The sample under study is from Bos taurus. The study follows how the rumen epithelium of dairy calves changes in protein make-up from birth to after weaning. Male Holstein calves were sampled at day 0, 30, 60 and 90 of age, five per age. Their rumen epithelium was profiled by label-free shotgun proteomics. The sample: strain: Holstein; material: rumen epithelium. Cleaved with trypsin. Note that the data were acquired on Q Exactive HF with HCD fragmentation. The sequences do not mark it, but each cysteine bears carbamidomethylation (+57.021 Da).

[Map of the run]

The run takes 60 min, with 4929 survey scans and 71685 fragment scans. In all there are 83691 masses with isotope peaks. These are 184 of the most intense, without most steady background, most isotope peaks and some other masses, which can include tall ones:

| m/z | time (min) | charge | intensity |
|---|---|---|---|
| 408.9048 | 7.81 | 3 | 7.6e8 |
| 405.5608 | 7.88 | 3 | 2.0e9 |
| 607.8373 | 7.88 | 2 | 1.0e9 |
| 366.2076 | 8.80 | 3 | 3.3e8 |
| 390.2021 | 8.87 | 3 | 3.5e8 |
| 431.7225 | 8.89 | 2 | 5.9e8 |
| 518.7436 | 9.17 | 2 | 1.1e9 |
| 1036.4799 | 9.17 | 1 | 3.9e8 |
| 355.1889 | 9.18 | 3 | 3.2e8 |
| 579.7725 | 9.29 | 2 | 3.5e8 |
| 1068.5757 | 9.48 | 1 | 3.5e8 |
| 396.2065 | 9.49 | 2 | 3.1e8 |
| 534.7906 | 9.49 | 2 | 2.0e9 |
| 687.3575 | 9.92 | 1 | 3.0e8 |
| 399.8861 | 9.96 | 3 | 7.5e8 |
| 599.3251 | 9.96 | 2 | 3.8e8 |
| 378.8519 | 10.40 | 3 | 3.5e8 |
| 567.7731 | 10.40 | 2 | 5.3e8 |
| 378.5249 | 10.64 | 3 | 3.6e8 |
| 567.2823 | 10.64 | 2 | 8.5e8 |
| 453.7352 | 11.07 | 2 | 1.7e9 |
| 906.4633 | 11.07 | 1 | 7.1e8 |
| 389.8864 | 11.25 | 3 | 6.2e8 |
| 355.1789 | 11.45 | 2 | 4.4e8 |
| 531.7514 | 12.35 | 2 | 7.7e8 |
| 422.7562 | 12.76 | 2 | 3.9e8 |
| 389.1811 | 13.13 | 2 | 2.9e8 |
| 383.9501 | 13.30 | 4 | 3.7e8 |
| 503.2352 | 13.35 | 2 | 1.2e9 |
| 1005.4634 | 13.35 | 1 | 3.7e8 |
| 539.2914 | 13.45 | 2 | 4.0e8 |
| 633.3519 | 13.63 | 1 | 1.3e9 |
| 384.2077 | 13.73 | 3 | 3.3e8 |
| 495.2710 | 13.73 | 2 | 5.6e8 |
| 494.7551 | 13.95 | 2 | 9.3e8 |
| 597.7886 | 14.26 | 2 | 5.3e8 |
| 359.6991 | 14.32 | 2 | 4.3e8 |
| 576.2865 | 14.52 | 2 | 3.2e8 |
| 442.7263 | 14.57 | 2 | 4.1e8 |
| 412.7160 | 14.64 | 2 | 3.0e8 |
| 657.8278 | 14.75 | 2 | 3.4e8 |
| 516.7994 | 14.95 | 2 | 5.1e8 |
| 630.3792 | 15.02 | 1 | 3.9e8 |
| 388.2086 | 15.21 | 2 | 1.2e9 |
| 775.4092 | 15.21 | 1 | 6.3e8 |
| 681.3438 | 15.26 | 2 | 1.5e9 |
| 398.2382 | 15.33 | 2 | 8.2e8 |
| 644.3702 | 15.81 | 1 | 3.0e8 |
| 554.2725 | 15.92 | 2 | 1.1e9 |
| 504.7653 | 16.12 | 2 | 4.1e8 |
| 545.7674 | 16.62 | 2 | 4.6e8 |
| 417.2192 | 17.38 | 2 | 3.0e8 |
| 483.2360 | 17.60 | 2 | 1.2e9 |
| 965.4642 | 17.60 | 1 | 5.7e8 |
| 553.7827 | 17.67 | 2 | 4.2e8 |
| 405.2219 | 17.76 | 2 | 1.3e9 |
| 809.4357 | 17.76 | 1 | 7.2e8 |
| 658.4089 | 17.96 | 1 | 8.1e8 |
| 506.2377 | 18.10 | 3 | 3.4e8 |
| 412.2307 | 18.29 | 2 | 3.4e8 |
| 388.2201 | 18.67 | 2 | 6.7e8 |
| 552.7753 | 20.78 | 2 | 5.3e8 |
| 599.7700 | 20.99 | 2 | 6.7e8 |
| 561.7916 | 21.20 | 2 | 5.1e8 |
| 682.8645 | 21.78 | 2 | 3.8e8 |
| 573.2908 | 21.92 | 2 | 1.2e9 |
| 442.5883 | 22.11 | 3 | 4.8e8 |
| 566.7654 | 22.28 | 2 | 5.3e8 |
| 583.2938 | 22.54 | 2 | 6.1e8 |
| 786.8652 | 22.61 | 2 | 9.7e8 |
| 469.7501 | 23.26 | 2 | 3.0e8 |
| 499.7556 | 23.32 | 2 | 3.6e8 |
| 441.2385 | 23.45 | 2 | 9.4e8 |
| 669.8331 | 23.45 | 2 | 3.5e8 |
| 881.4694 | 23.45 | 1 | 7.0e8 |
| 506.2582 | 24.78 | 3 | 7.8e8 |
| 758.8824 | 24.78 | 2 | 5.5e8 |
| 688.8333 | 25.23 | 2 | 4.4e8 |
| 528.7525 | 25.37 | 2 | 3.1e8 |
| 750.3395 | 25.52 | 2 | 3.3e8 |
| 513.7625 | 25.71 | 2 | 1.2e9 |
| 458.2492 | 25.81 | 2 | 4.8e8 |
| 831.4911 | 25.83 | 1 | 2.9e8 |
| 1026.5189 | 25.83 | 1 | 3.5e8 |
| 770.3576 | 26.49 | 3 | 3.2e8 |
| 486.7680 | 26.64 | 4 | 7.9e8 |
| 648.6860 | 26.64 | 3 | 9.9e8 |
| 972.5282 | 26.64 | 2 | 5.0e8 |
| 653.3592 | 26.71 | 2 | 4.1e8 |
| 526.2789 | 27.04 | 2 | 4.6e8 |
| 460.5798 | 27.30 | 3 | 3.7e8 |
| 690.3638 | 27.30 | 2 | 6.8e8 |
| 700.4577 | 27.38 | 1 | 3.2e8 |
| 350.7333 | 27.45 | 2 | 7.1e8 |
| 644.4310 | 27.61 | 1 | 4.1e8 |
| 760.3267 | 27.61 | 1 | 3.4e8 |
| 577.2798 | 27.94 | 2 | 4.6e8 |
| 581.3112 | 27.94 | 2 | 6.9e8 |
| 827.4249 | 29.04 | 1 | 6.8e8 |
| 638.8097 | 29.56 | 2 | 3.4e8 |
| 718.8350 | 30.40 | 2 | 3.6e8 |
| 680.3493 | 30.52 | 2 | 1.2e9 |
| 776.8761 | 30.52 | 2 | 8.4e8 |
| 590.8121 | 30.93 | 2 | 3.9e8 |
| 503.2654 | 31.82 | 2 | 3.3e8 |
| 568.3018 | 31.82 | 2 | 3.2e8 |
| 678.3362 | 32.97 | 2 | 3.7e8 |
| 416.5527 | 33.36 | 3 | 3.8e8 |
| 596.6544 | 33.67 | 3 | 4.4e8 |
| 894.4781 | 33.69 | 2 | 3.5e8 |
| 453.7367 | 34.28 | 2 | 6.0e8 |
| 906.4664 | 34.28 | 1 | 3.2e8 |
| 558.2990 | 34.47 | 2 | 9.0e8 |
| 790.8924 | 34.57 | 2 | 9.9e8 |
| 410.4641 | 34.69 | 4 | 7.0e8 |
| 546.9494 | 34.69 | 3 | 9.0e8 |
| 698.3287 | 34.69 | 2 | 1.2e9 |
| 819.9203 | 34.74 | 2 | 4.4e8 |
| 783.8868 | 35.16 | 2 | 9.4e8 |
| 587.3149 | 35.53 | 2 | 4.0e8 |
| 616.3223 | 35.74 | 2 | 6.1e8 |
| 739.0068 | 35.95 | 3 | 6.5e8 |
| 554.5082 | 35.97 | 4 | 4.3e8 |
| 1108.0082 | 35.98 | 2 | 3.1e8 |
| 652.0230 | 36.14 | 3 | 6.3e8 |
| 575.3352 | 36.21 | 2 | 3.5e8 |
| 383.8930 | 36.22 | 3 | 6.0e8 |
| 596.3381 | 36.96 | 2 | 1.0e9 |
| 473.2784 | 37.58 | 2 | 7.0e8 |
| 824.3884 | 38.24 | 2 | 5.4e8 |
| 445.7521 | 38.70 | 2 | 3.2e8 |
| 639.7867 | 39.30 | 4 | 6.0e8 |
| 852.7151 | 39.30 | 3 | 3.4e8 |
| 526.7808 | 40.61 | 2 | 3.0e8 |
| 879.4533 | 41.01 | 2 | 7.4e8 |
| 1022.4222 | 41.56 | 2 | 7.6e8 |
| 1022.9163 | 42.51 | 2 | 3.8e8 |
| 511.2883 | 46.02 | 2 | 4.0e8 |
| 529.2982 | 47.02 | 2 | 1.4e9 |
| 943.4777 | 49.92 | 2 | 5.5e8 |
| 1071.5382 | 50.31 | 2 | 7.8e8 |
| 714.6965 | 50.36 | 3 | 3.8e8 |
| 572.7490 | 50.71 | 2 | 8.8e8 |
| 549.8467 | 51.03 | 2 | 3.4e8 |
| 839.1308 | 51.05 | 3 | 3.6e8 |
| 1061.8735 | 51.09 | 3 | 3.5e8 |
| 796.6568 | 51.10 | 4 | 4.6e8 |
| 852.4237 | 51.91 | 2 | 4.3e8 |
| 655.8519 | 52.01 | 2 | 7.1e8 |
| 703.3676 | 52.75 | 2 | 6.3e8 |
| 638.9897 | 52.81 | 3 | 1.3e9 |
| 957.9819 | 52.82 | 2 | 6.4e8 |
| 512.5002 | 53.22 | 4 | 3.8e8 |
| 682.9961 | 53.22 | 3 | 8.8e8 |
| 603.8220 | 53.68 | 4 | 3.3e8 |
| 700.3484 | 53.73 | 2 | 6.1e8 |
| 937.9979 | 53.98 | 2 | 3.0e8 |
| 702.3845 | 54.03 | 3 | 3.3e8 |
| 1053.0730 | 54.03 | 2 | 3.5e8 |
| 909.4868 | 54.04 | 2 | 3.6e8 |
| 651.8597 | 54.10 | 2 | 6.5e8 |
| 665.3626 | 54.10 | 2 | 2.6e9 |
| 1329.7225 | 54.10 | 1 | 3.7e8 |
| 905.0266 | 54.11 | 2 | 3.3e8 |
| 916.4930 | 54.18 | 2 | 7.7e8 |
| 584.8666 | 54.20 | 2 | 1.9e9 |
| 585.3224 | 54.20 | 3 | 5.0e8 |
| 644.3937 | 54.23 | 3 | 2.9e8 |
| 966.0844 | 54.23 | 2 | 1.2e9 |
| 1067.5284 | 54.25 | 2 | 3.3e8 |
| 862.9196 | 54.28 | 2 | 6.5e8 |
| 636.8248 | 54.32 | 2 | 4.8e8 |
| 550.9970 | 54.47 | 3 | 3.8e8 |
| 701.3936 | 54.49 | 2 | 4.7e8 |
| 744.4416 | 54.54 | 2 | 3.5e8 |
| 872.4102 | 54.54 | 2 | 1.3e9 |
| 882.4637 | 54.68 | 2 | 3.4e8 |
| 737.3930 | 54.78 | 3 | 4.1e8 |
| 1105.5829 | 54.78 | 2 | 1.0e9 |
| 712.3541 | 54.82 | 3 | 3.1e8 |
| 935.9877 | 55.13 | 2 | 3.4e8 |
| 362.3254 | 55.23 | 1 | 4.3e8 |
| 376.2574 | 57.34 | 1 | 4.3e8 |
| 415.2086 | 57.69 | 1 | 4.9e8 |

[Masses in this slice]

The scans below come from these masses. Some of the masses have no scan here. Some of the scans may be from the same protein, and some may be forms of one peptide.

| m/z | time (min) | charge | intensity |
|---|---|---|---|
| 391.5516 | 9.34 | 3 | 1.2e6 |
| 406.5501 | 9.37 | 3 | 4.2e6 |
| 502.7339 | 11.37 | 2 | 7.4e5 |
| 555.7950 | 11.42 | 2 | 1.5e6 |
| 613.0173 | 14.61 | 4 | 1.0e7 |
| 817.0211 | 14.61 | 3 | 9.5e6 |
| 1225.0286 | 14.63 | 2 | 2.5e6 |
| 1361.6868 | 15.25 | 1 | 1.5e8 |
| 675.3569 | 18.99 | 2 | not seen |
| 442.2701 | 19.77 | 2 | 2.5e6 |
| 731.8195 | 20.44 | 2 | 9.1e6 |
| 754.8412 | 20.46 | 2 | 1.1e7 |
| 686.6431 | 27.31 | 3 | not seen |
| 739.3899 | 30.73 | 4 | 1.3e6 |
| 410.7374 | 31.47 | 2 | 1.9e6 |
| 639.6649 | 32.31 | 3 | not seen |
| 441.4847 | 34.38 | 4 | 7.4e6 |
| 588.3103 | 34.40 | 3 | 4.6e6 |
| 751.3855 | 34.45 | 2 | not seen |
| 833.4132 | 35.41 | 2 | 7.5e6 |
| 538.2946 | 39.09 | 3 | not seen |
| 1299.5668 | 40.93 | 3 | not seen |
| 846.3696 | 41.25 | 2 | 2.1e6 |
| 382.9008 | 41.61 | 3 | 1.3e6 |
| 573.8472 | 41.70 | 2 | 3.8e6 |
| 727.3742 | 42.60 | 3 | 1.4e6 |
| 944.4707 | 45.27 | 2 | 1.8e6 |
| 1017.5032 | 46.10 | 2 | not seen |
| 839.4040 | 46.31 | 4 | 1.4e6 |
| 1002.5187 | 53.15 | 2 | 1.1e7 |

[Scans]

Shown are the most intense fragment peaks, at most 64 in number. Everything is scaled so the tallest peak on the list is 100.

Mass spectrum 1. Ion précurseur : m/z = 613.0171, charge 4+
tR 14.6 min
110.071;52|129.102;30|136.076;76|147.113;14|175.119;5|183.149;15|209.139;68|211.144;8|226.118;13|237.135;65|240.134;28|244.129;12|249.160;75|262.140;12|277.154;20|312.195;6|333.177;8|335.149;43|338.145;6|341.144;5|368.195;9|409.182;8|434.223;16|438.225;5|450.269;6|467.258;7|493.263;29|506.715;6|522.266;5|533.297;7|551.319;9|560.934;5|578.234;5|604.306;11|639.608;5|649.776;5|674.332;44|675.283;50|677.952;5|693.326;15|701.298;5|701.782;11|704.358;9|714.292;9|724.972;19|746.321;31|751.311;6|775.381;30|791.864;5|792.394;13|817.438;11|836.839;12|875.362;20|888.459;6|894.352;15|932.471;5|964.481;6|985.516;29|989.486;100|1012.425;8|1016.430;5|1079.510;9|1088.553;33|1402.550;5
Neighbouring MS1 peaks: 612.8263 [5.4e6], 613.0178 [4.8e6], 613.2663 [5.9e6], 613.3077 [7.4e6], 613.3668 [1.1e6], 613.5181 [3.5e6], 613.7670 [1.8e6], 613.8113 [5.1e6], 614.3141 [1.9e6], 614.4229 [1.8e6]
Ions assigned: [(175.119, "y1"), (335.149, "y2"), (578.234, "y5"), (675.283, "y6"), (338.145, "y6²⁺"), (746.321, "y7"), (875.362, "y8"), (1012.425, "y9"), (506.715, "y9²⁺"), (1402.550, "y12"), (701.782, "y12²⁺"), (751.311, "y13²⁺"), (836.839, "y15²⁺"), (894.352, "y16²⁺"), (701.298, "y19³⁺"), (724.972, "y20³⁺"), (277.154, "b2"), (409.182, "b8-NH3²⁺"), (249.160, "a2"), (226.118, "APG internal"), (341.144, "PGAD internal"), (110.071, "immonium H"), (136.076, "immonium Y")]
Proposed peptide: YLAADKDGNVTCEHEAPGADCR
ID confidence: 99%
Other candidates: none close

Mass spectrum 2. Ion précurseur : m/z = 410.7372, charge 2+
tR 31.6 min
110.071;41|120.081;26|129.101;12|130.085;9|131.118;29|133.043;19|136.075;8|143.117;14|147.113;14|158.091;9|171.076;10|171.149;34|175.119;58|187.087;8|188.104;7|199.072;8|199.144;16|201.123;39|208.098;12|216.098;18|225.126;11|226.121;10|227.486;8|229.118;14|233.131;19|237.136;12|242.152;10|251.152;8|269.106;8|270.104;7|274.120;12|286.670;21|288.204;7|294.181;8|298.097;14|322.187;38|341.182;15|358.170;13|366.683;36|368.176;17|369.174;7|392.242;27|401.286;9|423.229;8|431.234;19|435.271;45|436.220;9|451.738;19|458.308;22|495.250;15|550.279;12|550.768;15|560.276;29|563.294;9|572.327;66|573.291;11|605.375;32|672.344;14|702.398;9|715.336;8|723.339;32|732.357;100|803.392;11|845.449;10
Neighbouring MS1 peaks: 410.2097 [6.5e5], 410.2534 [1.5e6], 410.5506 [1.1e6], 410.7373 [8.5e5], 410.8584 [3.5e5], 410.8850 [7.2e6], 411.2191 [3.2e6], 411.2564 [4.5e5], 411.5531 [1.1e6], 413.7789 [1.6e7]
Ions assigned: [(175.119, "y1"), (288.204, "y2"), (401.286, "y3"), (458.308, "y4"), (605.375, "y5"), (216.098, "b2"), (158.091, "y1-NH3"), (702.398, "y6-NH3"), (199.072, "b2-NH3"), (188.104, "a2"), (120.081, "immonium F")]
Proposed peptide: TNFGILR
ID confidence: 98%
Other candidates: none close

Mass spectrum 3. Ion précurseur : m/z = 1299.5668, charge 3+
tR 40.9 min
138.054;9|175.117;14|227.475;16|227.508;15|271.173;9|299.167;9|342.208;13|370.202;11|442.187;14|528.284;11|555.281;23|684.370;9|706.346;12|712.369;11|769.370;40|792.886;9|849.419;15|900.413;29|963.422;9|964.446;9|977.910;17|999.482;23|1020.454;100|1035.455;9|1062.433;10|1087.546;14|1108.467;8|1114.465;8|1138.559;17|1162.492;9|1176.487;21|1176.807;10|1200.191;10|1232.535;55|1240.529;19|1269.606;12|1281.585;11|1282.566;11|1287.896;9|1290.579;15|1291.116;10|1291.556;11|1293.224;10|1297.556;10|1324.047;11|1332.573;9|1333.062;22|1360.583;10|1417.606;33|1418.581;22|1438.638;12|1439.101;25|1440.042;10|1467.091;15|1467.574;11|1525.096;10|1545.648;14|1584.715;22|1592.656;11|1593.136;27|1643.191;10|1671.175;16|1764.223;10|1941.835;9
Ions assigned: [(175.117, "y1"), (706.346, "y6"), (963.422, "y8"), (1020.454, "y9"), (1232.535, "y11"), (1360.583, "y13"), (1417.606, "y14"), (1545.648, "y15"), (1467.091, "y27²⁺"), (1593.136, "y29²⁺"), (1671.175, "y31²⁺"), (1764.223, "y32²⁺"), (299.167, "b4"), (370.202, "b5"), (712.369, "b8"), (849.419, "b9"), (964.446, "b10"), (1941.835, "b18"), (1176.487, "b22²⁺"), (1240.529, "b23²⁺"), (1297.556, "b25²⁺"), (1333.062, "b26²⁺"), (1439.101, "b28²⁺"), (1324.047, "b26-H2O²⁺"), (271.173, "a4"), (342.208, "a5"), (684.370, "a8")]
Proposed peptide: GAGLAWGVHDCQSCSELLGN(+0.98)THQGGAPDGPCPTGFER
ID confidence: 55%
Other candidates: GAGLAWGVHDCQ(+0.98)SCSELLGNTHQGGAPDGPCPTGFER, 20%
The site of the modification is ambiguous.

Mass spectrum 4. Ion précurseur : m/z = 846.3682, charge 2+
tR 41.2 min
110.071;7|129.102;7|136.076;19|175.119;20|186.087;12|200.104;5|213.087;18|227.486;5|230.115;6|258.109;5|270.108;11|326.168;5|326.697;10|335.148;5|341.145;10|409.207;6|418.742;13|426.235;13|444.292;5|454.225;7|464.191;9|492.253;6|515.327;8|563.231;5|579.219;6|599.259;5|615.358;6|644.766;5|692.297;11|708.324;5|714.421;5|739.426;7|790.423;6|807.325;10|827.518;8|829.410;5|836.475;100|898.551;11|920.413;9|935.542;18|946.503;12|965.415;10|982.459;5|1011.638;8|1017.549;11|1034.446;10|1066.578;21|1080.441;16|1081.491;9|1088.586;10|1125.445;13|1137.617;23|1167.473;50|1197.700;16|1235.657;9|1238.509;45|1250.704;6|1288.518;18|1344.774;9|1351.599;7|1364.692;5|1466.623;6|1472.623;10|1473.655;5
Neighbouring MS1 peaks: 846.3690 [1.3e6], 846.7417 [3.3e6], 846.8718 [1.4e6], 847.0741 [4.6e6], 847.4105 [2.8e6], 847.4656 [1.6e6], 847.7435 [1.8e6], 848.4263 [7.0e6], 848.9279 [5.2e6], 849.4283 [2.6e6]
Ions assigned: [(175.119, "y1"), (335.148, "y2"), (464.191, "y3"), (579.219, "y4"), (692.297, "y5"), (807.325, "y6"), (920.413, "y7"), (1080.441, "y8"), (1167.473, "y9"), (1238.509, "y10"), (1351.599, "y11"), (1466.623, "y12"), (341.145, "b4"), (454.225, "b5"), (426.235, "a5"), (270.108, "GPD internal"), (326.168, "PDL internal")]
Proposed peptide: AGPDLASCLDIDECR
ID confidence: 99%
Other candidates: none close

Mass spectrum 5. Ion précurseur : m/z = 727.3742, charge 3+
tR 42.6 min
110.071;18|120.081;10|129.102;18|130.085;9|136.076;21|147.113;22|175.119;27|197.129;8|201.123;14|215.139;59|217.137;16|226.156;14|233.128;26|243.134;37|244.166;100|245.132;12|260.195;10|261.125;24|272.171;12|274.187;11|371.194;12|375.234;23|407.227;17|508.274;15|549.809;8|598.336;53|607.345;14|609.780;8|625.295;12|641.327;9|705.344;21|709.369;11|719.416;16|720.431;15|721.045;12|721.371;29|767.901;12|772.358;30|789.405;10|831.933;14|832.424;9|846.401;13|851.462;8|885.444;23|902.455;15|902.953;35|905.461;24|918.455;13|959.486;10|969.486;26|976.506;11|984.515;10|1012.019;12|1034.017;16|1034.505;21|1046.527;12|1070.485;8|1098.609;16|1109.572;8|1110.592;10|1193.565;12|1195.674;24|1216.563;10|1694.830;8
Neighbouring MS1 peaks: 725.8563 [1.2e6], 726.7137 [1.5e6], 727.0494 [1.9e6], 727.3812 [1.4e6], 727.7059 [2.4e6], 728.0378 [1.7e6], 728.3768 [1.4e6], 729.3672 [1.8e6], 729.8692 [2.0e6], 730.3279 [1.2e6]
Ions assigned: [(147.113, "y1"), (244.166, "y2"), (407.227, "y3"), (508.274, "y4"), (607.345, "y5"), (720.431, "y6"), (851.462, "y7"), (767.901, "y13²⁺"), (831.933, "y14²⁺"), (905.461, "y15²⁺"), (969.486, "y16²⁺"), (1034.017, "y17²⁺"), (243.134, "b2"), (371.194, "b3"), (1216.563, "b10"), (129.102, "y1-H2O"), (130.085, "y1-NH3"), (226.156, "y2-H2O"), (215.139, "a2"), (721.371, "prec-H2O³⁺"), (201.123, "VT internal"), (217.137, "IM-CO internal"), (233.128, "YP-CO internal"), (245.132, "IM internal"), (261.125, "YP internal"), (120.081, "immonium F"), (136.076, "immonium Y")]
Proposed peptide: IEQFQSRPDDIMIVTYPK
ID confidence: 99%
Other candidates: none close

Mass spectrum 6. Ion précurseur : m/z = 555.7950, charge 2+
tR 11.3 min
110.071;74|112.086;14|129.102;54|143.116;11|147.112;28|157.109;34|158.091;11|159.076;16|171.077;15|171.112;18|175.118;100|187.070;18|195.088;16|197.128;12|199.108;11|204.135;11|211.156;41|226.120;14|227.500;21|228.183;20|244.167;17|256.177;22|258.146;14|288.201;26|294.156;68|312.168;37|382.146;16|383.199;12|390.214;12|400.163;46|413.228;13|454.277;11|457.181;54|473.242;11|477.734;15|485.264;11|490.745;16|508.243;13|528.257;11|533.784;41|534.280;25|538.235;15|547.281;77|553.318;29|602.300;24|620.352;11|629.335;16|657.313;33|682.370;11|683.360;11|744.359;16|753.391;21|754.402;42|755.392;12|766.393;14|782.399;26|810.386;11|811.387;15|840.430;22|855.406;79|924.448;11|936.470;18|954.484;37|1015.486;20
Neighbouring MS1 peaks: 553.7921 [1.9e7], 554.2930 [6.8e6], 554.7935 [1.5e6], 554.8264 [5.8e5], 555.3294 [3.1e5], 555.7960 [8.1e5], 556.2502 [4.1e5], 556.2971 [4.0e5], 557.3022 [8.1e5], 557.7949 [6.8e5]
Ions assigned: [(175.118, "y1"), (657.313, "y6"), (855.406, "y8"), (954.484, "y9"), (256.177, "b2"), (454.277, "b4"), (782.399, "b7"), (936.470, "b9"), (157.109, "y1-H2O"), (158.091, "y1-NH3"), (312.168, "y3-NH3"), (383.199, "y4-NH3"), (228.183, "a2"), (754.402, "a7"), (547.281, "prec-NH3²⁺"), (226.120, "APG internal"), (112.086, "immonium R-NH3")]
Proposed peptide: RVPTPCAPGR
ID confidence: 99%
Other candidates: none close

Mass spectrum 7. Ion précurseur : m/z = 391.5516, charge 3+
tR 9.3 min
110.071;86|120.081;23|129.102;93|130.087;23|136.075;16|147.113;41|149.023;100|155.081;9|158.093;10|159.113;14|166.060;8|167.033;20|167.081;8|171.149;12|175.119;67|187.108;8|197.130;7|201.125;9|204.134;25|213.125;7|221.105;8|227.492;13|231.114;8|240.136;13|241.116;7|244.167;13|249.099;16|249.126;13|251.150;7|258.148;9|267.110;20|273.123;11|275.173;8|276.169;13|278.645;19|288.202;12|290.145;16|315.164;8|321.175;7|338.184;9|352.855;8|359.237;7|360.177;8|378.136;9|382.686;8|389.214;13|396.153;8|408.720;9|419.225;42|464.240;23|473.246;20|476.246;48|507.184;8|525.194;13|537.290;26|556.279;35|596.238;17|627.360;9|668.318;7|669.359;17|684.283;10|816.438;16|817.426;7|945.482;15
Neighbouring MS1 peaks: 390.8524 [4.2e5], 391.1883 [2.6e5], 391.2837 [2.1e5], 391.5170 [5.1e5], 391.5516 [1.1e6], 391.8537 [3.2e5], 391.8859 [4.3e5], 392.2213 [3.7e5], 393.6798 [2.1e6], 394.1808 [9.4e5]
Ions assigned: [(147.113, "y1"), (204.134, "y2"), (419.225, "y4"), (556.279, "y5"), (278.645, "y5²⁺"), (669.359, "y6"), (816.438, "y7"), (408.720, "y7²⁺"), (945.482, "y8"), (473.246, "y8²⁺"), (537.290, "y9²⁺"), (129.102, "y1-H2O"), (130.087, "y1-NH3"), (187.108, "y2-NH3"), (315.164, "y3-NH3"), (464.240, "y8-H2O²⁺"), (338.184, "LHS internal"), (110.071, "immonium H"), (120.081, "immonium F")]
Proposed peptide: VKEFLHSQGK
ID confidence: 99%
Other candidates: none close

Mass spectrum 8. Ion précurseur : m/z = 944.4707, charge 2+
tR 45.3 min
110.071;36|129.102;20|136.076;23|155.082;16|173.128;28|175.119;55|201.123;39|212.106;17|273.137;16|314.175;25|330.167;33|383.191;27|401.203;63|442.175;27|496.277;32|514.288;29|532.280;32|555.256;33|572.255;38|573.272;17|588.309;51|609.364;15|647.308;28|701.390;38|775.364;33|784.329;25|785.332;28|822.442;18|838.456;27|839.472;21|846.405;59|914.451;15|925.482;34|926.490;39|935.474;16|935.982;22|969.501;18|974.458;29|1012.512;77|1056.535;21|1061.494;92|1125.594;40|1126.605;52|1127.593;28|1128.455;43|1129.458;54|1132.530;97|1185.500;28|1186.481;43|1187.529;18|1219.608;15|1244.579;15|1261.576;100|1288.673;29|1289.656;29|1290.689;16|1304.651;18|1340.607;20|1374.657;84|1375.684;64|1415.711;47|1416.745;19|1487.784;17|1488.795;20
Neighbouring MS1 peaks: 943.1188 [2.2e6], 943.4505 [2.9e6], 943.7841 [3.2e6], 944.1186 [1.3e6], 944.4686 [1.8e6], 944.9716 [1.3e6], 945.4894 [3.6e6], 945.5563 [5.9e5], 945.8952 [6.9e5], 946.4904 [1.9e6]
Ions assigned: [(175.119, "y1"), (532.280, "y5"), (647.308, "y6"), (775.364, "y7"), (846.405, "y8"), (974.458, "y9"), (1061.494, "y10"), (1132.530, "y11"), (1261.576, "y12"), (1374.657, "y13"), (201.123, "b2"), (330.167, "b3"), (401.203, "b4"), (514.288, "b5"), (383.191, "b4-H2O"), (496.277, "b5-H2O"), (609.364, "b6-H2O"), (173.128, "a2"), (935.474, "prec-H2O²⁺"), (935.982, "prec-H2O²⁺ 13C")]
Proposed peptide: SIEALLEASQAQDAQASR
ID confidence: 99%
Other candidates: none close
Looks chimeric with: NWRDPDQTDGPGLSYLSSHIANVER/3 at m/z 943.12, with b4 572.255, y5 588.309, y6 701.390, y7 838.456, y8 925.482, y9 1012.512, y10 1125.594

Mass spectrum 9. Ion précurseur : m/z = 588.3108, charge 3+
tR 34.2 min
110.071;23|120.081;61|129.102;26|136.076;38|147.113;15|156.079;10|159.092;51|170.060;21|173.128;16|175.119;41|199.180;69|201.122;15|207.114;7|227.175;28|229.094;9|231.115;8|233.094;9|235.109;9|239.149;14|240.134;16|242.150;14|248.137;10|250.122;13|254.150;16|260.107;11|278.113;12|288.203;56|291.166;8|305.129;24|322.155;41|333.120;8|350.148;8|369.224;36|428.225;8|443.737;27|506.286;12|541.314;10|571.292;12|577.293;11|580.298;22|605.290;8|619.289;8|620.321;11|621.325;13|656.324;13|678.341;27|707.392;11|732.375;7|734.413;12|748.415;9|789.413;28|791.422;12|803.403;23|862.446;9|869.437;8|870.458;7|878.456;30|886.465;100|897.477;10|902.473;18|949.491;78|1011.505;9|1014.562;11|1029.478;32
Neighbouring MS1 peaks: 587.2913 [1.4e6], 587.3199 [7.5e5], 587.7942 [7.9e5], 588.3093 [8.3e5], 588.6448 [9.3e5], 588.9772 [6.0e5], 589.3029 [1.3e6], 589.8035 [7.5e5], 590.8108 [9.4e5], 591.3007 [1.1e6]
Ions assigned: [(175.119, "y1"), (369.224, "y3"), (506.286, "y4"), (789.413, "y6"), (886.465, "y7"), (443.737, "y7²⁺"), (1014.562, "y8"), (707.392, "y12²⁺"), (350.148, "b2"), (869.437, "y7-NH3"), (620.321, "b10-H2O²⁺"), (322.155, "a2"), (110.071, "immonium H"), (136.076, "immonium Y"), (159.092, "immonium W")]
Proposed peptide: WYASLQKPPWHPPR
ID confidence: 99%
Other candidates: none close

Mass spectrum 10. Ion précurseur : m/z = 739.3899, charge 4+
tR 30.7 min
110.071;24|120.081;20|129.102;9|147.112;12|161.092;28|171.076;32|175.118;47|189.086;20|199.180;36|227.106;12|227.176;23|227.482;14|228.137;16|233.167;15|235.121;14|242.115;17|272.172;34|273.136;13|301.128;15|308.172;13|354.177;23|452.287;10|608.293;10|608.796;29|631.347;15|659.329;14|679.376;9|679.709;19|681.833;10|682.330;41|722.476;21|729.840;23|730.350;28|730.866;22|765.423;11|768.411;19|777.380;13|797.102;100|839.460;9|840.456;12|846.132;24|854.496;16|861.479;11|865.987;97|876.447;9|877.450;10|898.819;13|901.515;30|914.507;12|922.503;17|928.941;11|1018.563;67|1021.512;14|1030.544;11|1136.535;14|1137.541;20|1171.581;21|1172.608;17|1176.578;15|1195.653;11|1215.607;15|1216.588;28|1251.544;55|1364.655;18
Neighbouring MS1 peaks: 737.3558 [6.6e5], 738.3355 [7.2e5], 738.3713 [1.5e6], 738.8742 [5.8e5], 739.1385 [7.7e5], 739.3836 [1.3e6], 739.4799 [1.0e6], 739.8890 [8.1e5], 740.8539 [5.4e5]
Ions assigned: [(175.118, "y1"), (272.172, "y2"), (854.496, "y8"), (865.987, "y17²⁺"), (901.515, "y18²⁺"), (1018.563, "y20²⁺"), (679.376, "y20³⁺"), (797.102, "y24³⁺"), (846.132, "y25³⁺"), (898.819, "y27³⁺"), (922.503, "y28³⁺"), (189.086, "b2"), (171.076, "b2-H2O"), (242.115, "b3-H2O"), (161.092, "a2"), (235.121, "PH internal"), (354.177, "PGAQ internal"), (110.071, "immonium H"), (120.081, "immonium F"), (679.709, "y20³⁺ 13C")]
Proposed peptide: TSAGTFPGAQPHAPASPSLPARPPPPPPPR as its M+1 isotope
ID confidence: 75%
Other candidates: TSAGTFPGAQ(+0.98)PHAPASPSLPARPPPPPPPR, 10%
Deamidation and a 13C precursor both add about 1 Da.

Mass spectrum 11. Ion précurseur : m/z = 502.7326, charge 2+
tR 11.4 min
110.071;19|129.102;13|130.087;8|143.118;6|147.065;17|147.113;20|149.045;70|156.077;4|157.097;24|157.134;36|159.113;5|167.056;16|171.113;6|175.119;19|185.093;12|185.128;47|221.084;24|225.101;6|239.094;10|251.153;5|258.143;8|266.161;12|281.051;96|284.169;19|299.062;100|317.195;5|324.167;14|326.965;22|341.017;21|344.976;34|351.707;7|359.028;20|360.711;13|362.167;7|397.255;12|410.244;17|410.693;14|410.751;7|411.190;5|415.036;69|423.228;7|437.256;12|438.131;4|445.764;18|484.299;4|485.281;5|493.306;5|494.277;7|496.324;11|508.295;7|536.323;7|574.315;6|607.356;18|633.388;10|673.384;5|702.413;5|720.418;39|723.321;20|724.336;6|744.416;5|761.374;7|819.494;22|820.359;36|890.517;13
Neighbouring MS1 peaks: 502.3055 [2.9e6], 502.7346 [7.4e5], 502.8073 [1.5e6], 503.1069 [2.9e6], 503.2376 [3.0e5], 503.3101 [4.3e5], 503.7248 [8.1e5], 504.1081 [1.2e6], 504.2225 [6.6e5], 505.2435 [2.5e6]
Ions assigned: [(175.119, "y1"), (723.321, "y6"), (362.167, "y6²⁺"), (410.693, "y7²⁺"), (185.093, "b2"), (157.097, "a2")]
Proposed peptide: SPPPCAYGR
ID confidence: 90%
Other candidates: none close
Looks chimeric with: LAVSHVIHK/2 at m/z 502.31, with y1 147.113, b2 185.128, y3 397.255, y4 496.324, b6 607.356, y5 633.388, y6 720.418, y8 890.517

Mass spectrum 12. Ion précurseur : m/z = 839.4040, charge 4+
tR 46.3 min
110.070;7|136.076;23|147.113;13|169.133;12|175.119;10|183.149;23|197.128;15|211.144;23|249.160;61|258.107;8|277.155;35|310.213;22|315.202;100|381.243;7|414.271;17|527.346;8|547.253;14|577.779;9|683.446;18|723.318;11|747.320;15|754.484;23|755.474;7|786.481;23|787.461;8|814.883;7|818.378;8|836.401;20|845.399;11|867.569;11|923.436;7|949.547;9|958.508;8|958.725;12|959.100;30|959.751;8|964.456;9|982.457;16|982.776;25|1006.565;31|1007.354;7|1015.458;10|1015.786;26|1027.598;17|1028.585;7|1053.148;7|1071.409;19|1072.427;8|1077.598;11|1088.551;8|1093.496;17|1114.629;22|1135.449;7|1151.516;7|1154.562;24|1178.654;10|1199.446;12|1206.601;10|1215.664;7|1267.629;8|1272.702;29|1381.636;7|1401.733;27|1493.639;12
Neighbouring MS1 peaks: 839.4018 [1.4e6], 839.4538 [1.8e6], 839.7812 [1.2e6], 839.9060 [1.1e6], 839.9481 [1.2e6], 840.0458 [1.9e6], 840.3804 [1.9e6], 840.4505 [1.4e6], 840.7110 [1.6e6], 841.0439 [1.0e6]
Ions assigned: [(147.113, "y1"), (1493.639, "y13"), (747.320, "y13²⁺"), (982.457, "y26³⁺"), (1015.458, "y27³⁺"), (1053.148, "y28³⁺"), (197.128, "b2"), (310.213, "b3"), (169.133, "a2"), (110.070, "immonium H"), (136.076, "immonium Y"), (1015.786, "y27³⁺ 13C")]
Proposed peptide: VPLVAPEDLRDDIIENAPTSHTEEYSGEEK as its M+1 isotope
ID confidence: 45%
Other candidates: VPLVAPEDLRDDIIEN(+0.98)APTSHTEEYSGEEK, 10%
Deamidation and a 13C precursor both add about 1 Da.

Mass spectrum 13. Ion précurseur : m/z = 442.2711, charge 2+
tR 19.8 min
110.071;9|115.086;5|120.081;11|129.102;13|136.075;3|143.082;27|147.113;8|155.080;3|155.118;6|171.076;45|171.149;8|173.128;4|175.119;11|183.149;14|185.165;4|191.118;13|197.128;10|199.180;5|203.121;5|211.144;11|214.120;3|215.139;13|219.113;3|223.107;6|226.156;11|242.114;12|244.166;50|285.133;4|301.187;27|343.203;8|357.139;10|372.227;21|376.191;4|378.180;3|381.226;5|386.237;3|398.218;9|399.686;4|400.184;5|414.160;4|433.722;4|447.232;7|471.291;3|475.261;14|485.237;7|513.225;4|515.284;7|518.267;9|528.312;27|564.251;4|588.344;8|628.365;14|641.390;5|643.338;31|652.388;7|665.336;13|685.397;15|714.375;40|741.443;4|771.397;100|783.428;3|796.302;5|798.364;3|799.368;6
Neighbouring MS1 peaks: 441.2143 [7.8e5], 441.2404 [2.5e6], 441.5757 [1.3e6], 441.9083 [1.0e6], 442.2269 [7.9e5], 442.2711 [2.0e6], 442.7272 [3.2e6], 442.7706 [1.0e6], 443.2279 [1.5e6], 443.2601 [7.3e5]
Ions assigned: [(147.113, "y1"), (244.166, "y2"), (386.237, "y4"), (515.284, "y5"), (628.365, "y6"), (741.443, "y7"), (143.082, "b2"), (129.102, "y1-H2O"), (226.156, "y2-H2O"), (115.086, "a2")]
Proposed peptide: AAILEAAPK
ID confidence: 90%
Other candidates: none close

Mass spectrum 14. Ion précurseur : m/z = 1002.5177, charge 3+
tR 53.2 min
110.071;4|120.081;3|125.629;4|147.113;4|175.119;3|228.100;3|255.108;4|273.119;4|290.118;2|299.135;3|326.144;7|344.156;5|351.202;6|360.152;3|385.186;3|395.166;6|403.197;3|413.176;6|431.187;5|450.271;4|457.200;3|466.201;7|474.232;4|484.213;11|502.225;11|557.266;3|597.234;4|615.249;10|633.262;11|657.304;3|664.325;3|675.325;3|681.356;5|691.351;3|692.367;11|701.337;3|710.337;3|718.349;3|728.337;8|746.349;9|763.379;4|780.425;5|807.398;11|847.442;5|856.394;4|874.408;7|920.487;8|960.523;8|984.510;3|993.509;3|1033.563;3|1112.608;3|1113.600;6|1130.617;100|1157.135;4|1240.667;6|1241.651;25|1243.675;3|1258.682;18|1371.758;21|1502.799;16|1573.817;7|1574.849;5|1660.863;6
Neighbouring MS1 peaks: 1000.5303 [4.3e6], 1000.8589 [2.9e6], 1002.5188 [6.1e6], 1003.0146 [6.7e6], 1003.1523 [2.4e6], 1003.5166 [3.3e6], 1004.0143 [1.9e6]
Ions assigned: [(175.119, "y1"), (1241.651, "y11"), (984.510, "y18²⁺"), (847.442, "b16²⁺"), (502.225, "y4-NH3"), (691.351, "y13-H2O²⁺"), (681.356, "b13-H2O²⁺"), (110.071, "immonium H")]
Proposed peptide: VLLHASGQMTVNQARSAARTVSAHSQER
ID confidence: 20%
Other candidates: ETFAATAPQLHSN(+0.98)VVHYVQQIVEPLGR, 15%; ETFAATAPQLHSNVVHYVQQIVEPLGR as its M+1 isotope, 10%

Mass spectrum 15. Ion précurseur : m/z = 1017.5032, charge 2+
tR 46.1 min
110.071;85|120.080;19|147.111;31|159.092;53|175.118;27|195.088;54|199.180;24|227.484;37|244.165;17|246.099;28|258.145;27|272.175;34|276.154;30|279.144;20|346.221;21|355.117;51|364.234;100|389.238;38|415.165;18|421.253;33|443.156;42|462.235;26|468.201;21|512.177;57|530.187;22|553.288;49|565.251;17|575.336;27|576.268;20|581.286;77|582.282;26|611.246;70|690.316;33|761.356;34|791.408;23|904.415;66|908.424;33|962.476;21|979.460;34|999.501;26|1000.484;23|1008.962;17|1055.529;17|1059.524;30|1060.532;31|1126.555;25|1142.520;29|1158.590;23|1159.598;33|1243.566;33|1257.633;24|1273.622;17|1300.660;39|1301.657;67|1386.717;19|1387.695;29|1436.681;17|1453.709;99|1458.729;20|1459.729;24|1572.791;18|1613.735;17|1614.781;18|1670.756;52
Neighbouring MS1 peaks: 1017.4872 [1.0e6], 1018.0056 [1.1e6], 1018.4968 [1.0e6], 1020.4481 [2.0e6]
Ions assigned: [(147.111, "y1"), (276.154, "y2"), (462.235, "y3"), (576.268, "y4"), (690.316, "y5"), (761.356, "y6"), (908.424, "y7"), (979.460, "y8"), (1142.520, "y9"), (1243.566, "y10"), (1453.709, "y12"), (1613.735, "y13"), (1670.756, "y14"), (904.415, "y15²⁺"), (364.234, "b3"), (421.253, "b4"), (581.286, "b5"), (791.408, "b7"), (1055.529, "b9"), (1126.555, "b10"), (1273.622, "b11"), (1458.729, "b13"), (258.145, "y2-H2O"), (1436.681, "y12-NH3"), (346.221, "b3-H2O"), (199.180, "a2"), (553.288, "a5"), (195.088, "HG internal"), (355.117, "HGC internal"), (468.201, "IHGC internal"), (110.071, "immonium H"), (120.080, "immonium F"), (159.092, "immonium W"), (1459.729, "b13 13C")]
Proposed peptide: LIHGCPITYAFANNWEK
ID confidence: 99%
Other candidates: none close

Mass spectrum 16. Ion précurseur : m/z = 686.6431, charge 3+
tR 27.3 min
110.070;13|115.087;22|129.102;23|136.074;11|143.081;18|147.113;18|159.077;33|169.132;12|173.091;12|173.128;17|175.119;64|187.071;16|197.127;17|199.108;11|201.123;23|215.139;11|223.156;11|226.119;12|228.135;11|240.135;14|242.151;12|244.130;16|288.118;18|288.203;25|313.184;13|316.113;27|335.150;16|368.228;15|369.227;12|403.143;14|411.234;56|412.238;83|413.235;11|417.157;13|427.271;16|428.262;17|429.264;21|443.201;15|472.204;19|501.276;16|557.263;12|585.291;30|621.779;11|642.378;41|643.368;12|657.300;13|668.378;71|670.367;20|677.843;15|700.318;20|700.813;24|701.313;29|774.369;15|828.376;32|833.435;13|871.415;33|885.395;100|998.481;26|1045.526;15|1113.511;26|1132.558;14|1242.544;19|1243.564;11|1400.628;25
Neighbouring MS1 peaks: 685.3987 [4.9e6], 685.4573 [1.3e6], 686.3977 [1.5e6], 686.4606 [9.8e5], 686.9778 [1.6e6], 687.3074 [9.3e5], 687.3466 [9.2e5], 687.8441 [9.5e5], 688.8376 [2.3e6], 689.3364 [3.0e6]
Ions assigned: [(175.119, "y1"), (335.150, "y2"), (472.204, "y3"), (585.291, "y4"), (700.318, "y5"), (828.376, "y7"), (885.395, "y8"), (443.201, "y8²⁺"), (998.481, "y9"), (1113.511, "y10"), (557.263, "y10²⁺"), (1242.544, "y11"), (621.779, "y11²⁺"), (657.300, "y12²⁺"), (1400.628, "y13"), (700.813, "y13²⁺"), (143.081, "b2"), (244.130, "b3"), (226.119, "b3-H2O"), (115.087, "a2"), (228.135, "LGG internal"), (288.118, "TGE internal"), (316.113, "GEE internal"), (403.143, "SAED internal"), (110.070, "immonium H"), (701.313, "y13²⁺ 13C")]
Proposed peptide: AATGEEVSAEDLGGADLHCR
ID confidence: 99%
Other candidates: none close

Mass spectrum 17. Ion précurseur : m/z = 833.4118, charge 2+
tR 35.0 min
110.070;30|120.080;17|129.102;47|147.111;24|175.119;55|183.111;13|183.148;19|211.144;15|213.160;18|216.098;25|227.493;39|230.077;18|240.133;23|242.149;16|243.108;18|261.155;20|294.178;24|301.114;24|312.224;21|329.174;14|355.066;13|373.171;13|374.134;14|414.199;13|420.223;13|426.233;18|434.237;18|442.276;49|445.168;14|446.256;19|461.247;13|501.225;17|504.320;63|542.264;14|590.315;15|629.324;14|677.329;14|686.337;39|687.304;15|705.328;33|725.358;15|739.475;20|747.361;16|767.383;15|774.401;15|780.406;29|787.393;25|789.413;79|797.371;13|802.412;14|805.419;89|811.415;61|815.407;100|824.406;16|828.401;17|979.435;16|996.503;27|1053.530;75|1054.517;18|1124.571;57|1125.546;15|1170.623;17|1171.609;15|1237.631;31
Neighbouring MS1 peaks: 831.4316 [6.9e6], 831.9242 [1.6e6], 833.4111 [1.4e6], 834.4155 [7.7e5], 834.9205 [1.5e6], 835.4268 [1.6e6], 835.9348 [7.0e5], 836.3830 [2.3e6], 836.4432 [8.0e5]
Ions assigned: [(175.119, "y1"), (442.276, "y4"), (996.503, "y10"), (1053.530, "y11"), (1124.571, "y12"), (1237.631, "y13"), (230.077, "b3"), (301.114, "b4"), (542.264, "b6"), (824.406, "prec-H2O²⁺"), (240.133, "PAA internal"), (242.149, "LAG internal")]
Proposed peptide: DGGAQLAGPAAEADPLGR
ID confidence: 99%
Other candidates: none close

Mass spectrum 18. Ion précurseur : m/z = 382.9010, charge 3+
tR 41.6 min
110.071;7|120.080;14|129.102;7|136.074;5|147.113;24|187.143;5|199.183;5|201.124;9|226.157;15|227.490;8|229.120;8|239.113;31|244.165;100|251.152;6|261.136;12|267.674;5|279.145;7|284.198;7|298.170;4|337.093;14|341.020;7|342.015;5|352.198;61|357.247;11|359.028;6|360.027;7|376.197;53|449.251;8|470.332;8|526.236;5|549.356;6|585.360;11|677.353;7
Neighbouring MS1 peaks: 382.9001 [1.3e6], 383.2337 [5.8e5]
Ions assigned: [(147.113, "y1"), (244.165, "y2"), (357.247, "y3"), (470.332, "y4"), (585.360, "y5"), (239.113, "b2"), (352.198, "b3"), (449.251, "b4"), (677.353, "b6"), (129.102, "y1-H2O"), (201.124, "ID-CO internal"), (229.120, "ID internal"), (251.152, "HL internal"), (110.071, "immonium H")]
Proposed peptide: THLPIDLIPK
ID confidence: 99%
Other candidates: none close

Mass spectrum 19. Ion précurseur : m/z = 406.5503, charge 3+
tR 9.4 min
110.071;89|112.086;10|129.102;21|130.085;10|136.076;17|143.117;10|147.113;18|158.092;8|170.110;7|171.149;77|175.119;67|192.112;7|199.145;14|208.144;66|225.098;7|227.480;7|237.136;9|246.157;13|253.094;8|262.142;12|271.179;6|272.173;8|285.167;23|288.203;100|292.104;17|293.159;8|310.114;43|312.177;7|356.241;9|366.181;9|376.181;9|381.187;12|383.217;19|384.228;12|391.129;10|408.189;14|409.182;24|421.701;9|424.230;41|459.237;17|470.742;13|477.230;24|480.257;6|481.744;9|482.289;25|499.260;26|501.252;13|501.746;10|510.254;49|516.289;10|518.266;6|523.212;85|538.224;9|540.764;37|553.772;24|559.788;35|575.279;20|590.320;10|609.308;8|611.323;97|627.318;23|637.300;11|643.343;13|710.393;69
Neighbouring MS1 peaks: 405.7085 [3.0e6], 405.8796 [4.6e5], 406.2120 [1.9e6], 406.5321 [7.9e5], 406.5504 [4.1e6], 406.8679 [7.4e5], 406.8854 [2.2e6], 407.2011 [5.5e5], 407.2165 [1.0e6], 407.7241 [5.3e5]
Ions assigned: [(175.119, "y1"), (246.157, "y2"), (383.217, "y3"), (192.112, "y3²⁺"), (482.289, "y4"), (611.323, "y5"), (710.393, "y6"), (424.230, "y7²⁺"), (481.744, "y8²⁺"), (510.254, "y9²⁺"), (559.788, "y10²⁺"), (199.145, "b2"), (158.092, "y1-NH3"), (501.252, "y9-H2O²⁺"), (501.746, "y9-NH3²⁺"), (171.149, "a2"), (225.098, "DH-CO internal"), (237.136, "HV internal"), (253.094, "DH internal"), (310.114, "GDH internal"), (409.182, "VGDH internal"), (110.071, "immonium H"), (112.086, "immonium R-NH3")]
Proposed peptide: VVGDHVEVHAR
ID confidence: 99%
Other candidates: none close

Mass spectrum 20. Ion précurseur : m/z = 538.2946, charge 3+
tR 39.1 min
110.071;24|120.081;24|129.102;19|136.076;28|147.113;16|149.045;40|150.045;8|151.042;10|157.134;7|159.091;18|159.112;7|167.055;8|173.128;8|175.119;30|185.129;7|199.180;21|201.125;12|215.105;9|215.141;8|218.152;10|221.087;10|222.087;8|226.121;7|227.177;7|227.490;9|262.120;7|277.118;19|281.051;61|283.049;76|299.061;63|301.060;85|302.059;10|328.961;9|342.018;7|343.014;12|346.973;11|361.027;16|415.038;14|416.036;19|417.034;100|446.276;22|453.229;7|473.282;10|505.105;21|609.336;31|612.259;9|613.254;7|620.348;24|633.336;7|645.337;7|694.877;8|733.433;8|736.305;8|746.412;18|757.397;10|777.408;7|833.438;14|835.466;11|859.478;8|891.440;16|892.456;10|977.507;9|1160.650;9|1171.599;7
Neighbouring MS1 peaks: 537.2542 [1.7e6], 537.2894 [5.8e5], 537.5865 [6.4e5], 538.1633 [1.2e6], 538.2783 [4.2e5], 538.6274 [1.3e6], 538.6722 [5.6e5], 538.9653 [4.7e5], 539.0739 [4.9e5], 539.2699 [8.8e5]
Ions assigned: [(175.119, "y1"), (446.276, "y4"), (609.336, "y5"), (1160.650, "y10"), (185.129, "b2"), (453.229, "b4"), (777.408, "b7"), (157.134, "a2"), (110.071, "immonium H"), (136.076, "immonium Y")]
Proposed peptide: IAMHPQVNIYSLAR
ID confidence: 85%
Other candidates: none close

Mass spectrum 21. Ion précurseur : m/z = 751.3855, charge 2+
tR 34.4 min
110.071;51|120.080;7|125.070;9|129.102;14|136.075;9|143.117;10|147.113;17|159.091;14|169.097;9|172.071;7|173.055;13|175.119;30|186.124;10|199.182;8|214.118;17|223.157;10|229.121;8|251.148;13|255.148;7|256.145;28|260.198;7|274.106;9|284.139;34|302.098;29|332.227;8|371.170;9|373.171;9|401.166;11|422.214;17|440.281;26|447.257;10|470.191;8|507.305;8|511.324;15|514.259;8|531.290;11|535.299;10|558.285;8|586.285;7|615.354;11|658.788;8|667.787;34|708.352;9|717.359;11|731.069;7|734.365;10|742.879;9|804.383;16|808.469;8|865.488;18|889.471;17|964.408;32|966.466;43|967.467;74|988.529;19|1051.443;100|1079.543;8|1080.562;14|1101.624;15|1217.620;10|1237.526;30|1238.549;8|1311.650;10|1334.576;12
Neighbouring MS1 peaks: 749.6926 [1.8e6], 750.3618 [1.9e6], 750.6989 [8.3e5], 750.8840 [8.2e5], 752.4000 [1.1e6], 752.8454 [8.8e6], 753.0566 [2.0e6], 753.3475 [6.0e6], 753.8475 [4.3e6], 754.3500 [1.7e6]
Ions assigned: [(147.113, "y1"), (332.227, "y3"), (447.257, "y4"), (889.471, "y8"), (988.529, "y9"), (1101.624, "y10"), (173.055, "b2"), (302.098, "b3"), (401.166, "b4"), (514.259, "b5"), (129.102, "y1-H2O"), (558.285, "y5-H2O"), (274.106, "a3"), (373.171, "a4"), (742.879, "prec-NH3²⁺")]
Proposed peptide: GDEVLVELAEN(+0.98)GKK
ID confidence: 98%
Other candidates: none close

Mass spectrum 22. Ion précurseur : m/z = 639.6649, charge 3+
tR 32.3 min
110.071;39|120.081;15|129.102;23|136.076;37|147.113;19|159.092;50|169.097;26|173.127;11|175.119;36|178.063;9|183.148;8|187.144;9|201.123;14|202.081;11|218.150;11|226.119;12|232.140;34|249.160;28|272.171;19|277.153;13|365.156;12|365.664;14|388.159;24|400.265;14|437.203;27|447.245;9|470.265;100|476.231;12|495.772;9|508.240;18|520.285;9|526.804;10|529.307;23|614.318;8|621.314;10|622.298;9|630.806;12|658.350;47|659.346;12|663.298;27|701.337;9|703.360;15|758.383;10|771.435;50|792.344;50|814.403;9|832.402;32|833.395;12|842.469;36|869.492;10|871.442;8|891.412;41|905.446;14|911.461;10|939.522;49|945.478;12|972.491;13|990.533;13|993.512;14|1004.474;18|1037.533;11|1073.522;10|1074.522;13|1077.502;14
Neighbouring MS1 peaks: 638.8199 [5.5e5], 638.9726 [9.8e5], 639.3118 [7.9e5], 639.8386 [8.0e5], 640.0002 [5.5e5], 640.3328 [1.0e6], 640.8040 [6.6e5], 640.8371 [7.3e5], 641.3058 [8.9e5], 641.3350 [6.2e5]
Ions assigned: [(147.113, "y1"), (218.150, "y2"), (476.231, "y4"), (703.360, "y6"), (832.402, "y7"), (945.478, "y8"), (129.102, "b2²⁺"), (701.337, "b6"), (871.442, "b8"), (972.491, "b9"), (201.123, "y2-NH3"), (814.403, "y7-H2O")]
Proposed peptide: KKVDDDLGTIENLEEAK
ID confidence: 90%
Other candidates: none close

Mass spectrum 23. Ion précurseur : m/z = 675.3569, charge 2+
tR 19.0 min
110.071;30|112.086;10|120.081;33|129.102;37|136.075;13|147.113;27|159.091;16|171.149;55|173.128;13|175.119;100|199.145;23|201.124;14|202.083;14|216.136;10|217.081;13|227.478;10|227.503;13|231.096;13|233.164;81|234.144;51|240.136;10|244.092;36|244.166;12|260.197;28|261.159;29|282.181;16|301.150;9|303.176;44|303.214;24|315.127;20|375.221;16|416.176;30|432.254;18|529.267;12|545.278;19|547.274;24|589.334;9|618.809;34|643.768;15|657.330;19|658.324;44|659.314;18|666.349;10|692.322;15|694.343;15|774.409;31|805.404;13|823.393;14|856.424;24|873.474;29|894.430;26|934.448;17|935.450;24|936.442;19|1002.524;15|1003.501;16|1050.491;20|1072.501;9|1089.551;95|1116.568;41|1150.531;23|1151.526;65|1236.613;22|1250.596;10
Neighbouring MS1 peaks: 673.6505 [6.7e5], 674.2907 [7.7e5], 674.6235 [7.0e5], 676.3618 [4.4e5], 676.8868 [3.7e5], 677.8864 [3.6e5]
Ions assigned: [(147.113, "y1"), (234.144, "y2"), (547.274, "y5"), (774.409, "y7"), (873.474, "y8"), (1002.524, "y9"), (1089.551, "y10"), (545.278, "y10²⁺"), (1236.613, "y11"), (618.809, "y11²⁺"), (261.159, "b2"), (1116.568, "b10"), (129.102, "y1-H2O"), (216.136, "y2-H2O"), (529.267, "y5-H2O"), (233.164, "a2"), (666.349, "prec-H2O²⁺"), (112.086, "immonium R-NH3"), (120.081, "immonium F")]
Proposed peptide: LFSEVARPTDSK
ID confidence: 99%
Other candidates: none close

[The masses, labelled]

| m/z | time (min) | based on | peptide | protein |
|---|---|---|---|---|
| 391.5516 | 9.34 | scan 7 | VKEFLHSQGK | AP-B |
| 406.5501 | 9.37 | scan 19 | VVGDHVEVHAR | HSPB6 |
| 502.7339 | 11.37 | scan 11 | SPPPCAYGR | LTBP4 |
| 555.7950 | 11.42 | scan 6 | RVPTPCAPGR | LTBP4 |
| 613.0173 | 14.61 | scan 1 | YLAADKDGNVTCEHEAPGADCR | FSCN1 |
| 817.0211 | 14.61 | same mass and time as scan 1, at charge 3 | YLAADKDGNVTCEHEAPGADCR | FSCN1 |
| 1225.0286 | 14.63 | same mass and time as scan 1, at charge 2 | YLAADKDGNVTCEHEAPGADCR | FSCN1 |
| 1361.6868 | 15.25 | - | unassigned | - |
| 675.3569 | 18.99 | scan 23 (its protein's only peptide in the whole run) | LFSEVARPTDSK | MRPS33 (rests on one peptide) |
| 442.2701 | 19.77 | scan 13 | AAILEAAPK | RRBP1 |
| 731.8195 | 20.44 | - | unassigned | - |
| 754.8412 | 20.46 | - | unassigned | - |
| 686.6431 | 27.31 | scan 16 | AATGEEVSAEDLGGADLHCR | MCCC2 |
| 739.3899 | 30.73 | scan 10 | TSAGTFPGAQPHAPASPSLPARPPPPPPPR as its M+1 isotope (uncertain) | LTBP4 |
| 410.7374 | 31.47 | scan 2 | TNFGILR | MCCC2 |
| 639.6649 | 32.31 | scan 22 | KKVDDDLGTIENLEEAK | MYH10 |
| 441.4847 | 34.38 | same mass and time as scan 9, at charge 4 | WYASLQKPPWHPPR | TSPO |
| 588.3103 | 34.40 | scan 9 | WYASLQKPPWHPPR | TSPO |
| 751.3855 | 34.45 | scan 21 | GDEVLVELAEN(+0.98)GKK | MYH10 |
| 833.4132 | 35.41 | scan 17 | DGGAQLAGPAAEADPLGR | RNF114 |
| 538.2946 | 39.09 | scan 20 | IAMHPQVNIYSLAR | FSCN1 |
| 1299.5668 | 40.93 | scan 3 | GAGLAWGVHDCQSCSELLGN(+0.98)THQGGAPDGPCPTGFER (uncertain) | LTBP4, if the peptide is right |
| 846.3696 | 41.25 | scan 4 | AGPDLASCLDIDECR | LTBP4 |
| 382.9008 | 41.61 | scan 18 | THLPIDLIPK | SULT1B1 |
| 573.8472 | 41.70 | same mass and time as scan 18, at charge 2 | THLPIDLIPK | SULT1B1 |
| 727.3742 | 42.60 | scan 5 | IEQFQSRPDDIMIVTYPK | SULT1B1 |
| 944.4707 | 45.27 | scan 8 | SIEALLEASQAQDAQASR | RRBP1 |
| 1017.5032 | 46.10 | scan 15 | LIHGCPITYAFANNWEK | SULT1B1 |
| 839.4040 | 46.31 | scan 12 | VPLVAPEDLRDDIIENAPTSHTEEYSGEEK as its M+1 isotope (only a guess) | PRMT5, if the peptide is right |
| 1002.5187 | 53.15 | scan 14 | VLLHASGQMTVNQARSAARTVSAHSQER (only a guess) | - |

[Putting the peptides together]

- Scans 1 and 20: 2 peptides of Fascin (FSCN1, Q3MHK9). These scans cover residues 69-90 and 136-149 of its 493 residues.
- Scans 2 and 16: 2 peptides of Methylcrotonoyl-CoA carboxylase beta chain, mitochondrial (MCCC2, E1BPP6). These scans cover residues 259-278 and 566-572 of its 573 residues.
- Scans 4, 6, 10 and 11: 4 peptides of Latent-transforming growth factor beta-binding protein 4 (LTBP4, A0AAA9T4E5). These scans cover residues 522-531, 688-696, 880-894 and 1064-1093 of its 1551 residues. Scan 3 may belong here too.
- Scans 5, 15 and 18: 3 peptides of Sulfotransferase 1B1 (SULT1B1, Q3T0Y3). These scans cover residues 14-48 and 108-117 of its 296 residues.
- Scans 8 and 13: 2 peptides of Ribosome binding protein 1 (RRBP1, F1MDC1). These scans cover residues 167-175 and 1111-1128 of its 1551 residues.
- Scans 21 and 22: 2 peptides of Myosin-10 (MYH10, Q27991). These scans cover residues 55-68 and 1378-1394 of its 1976 residues.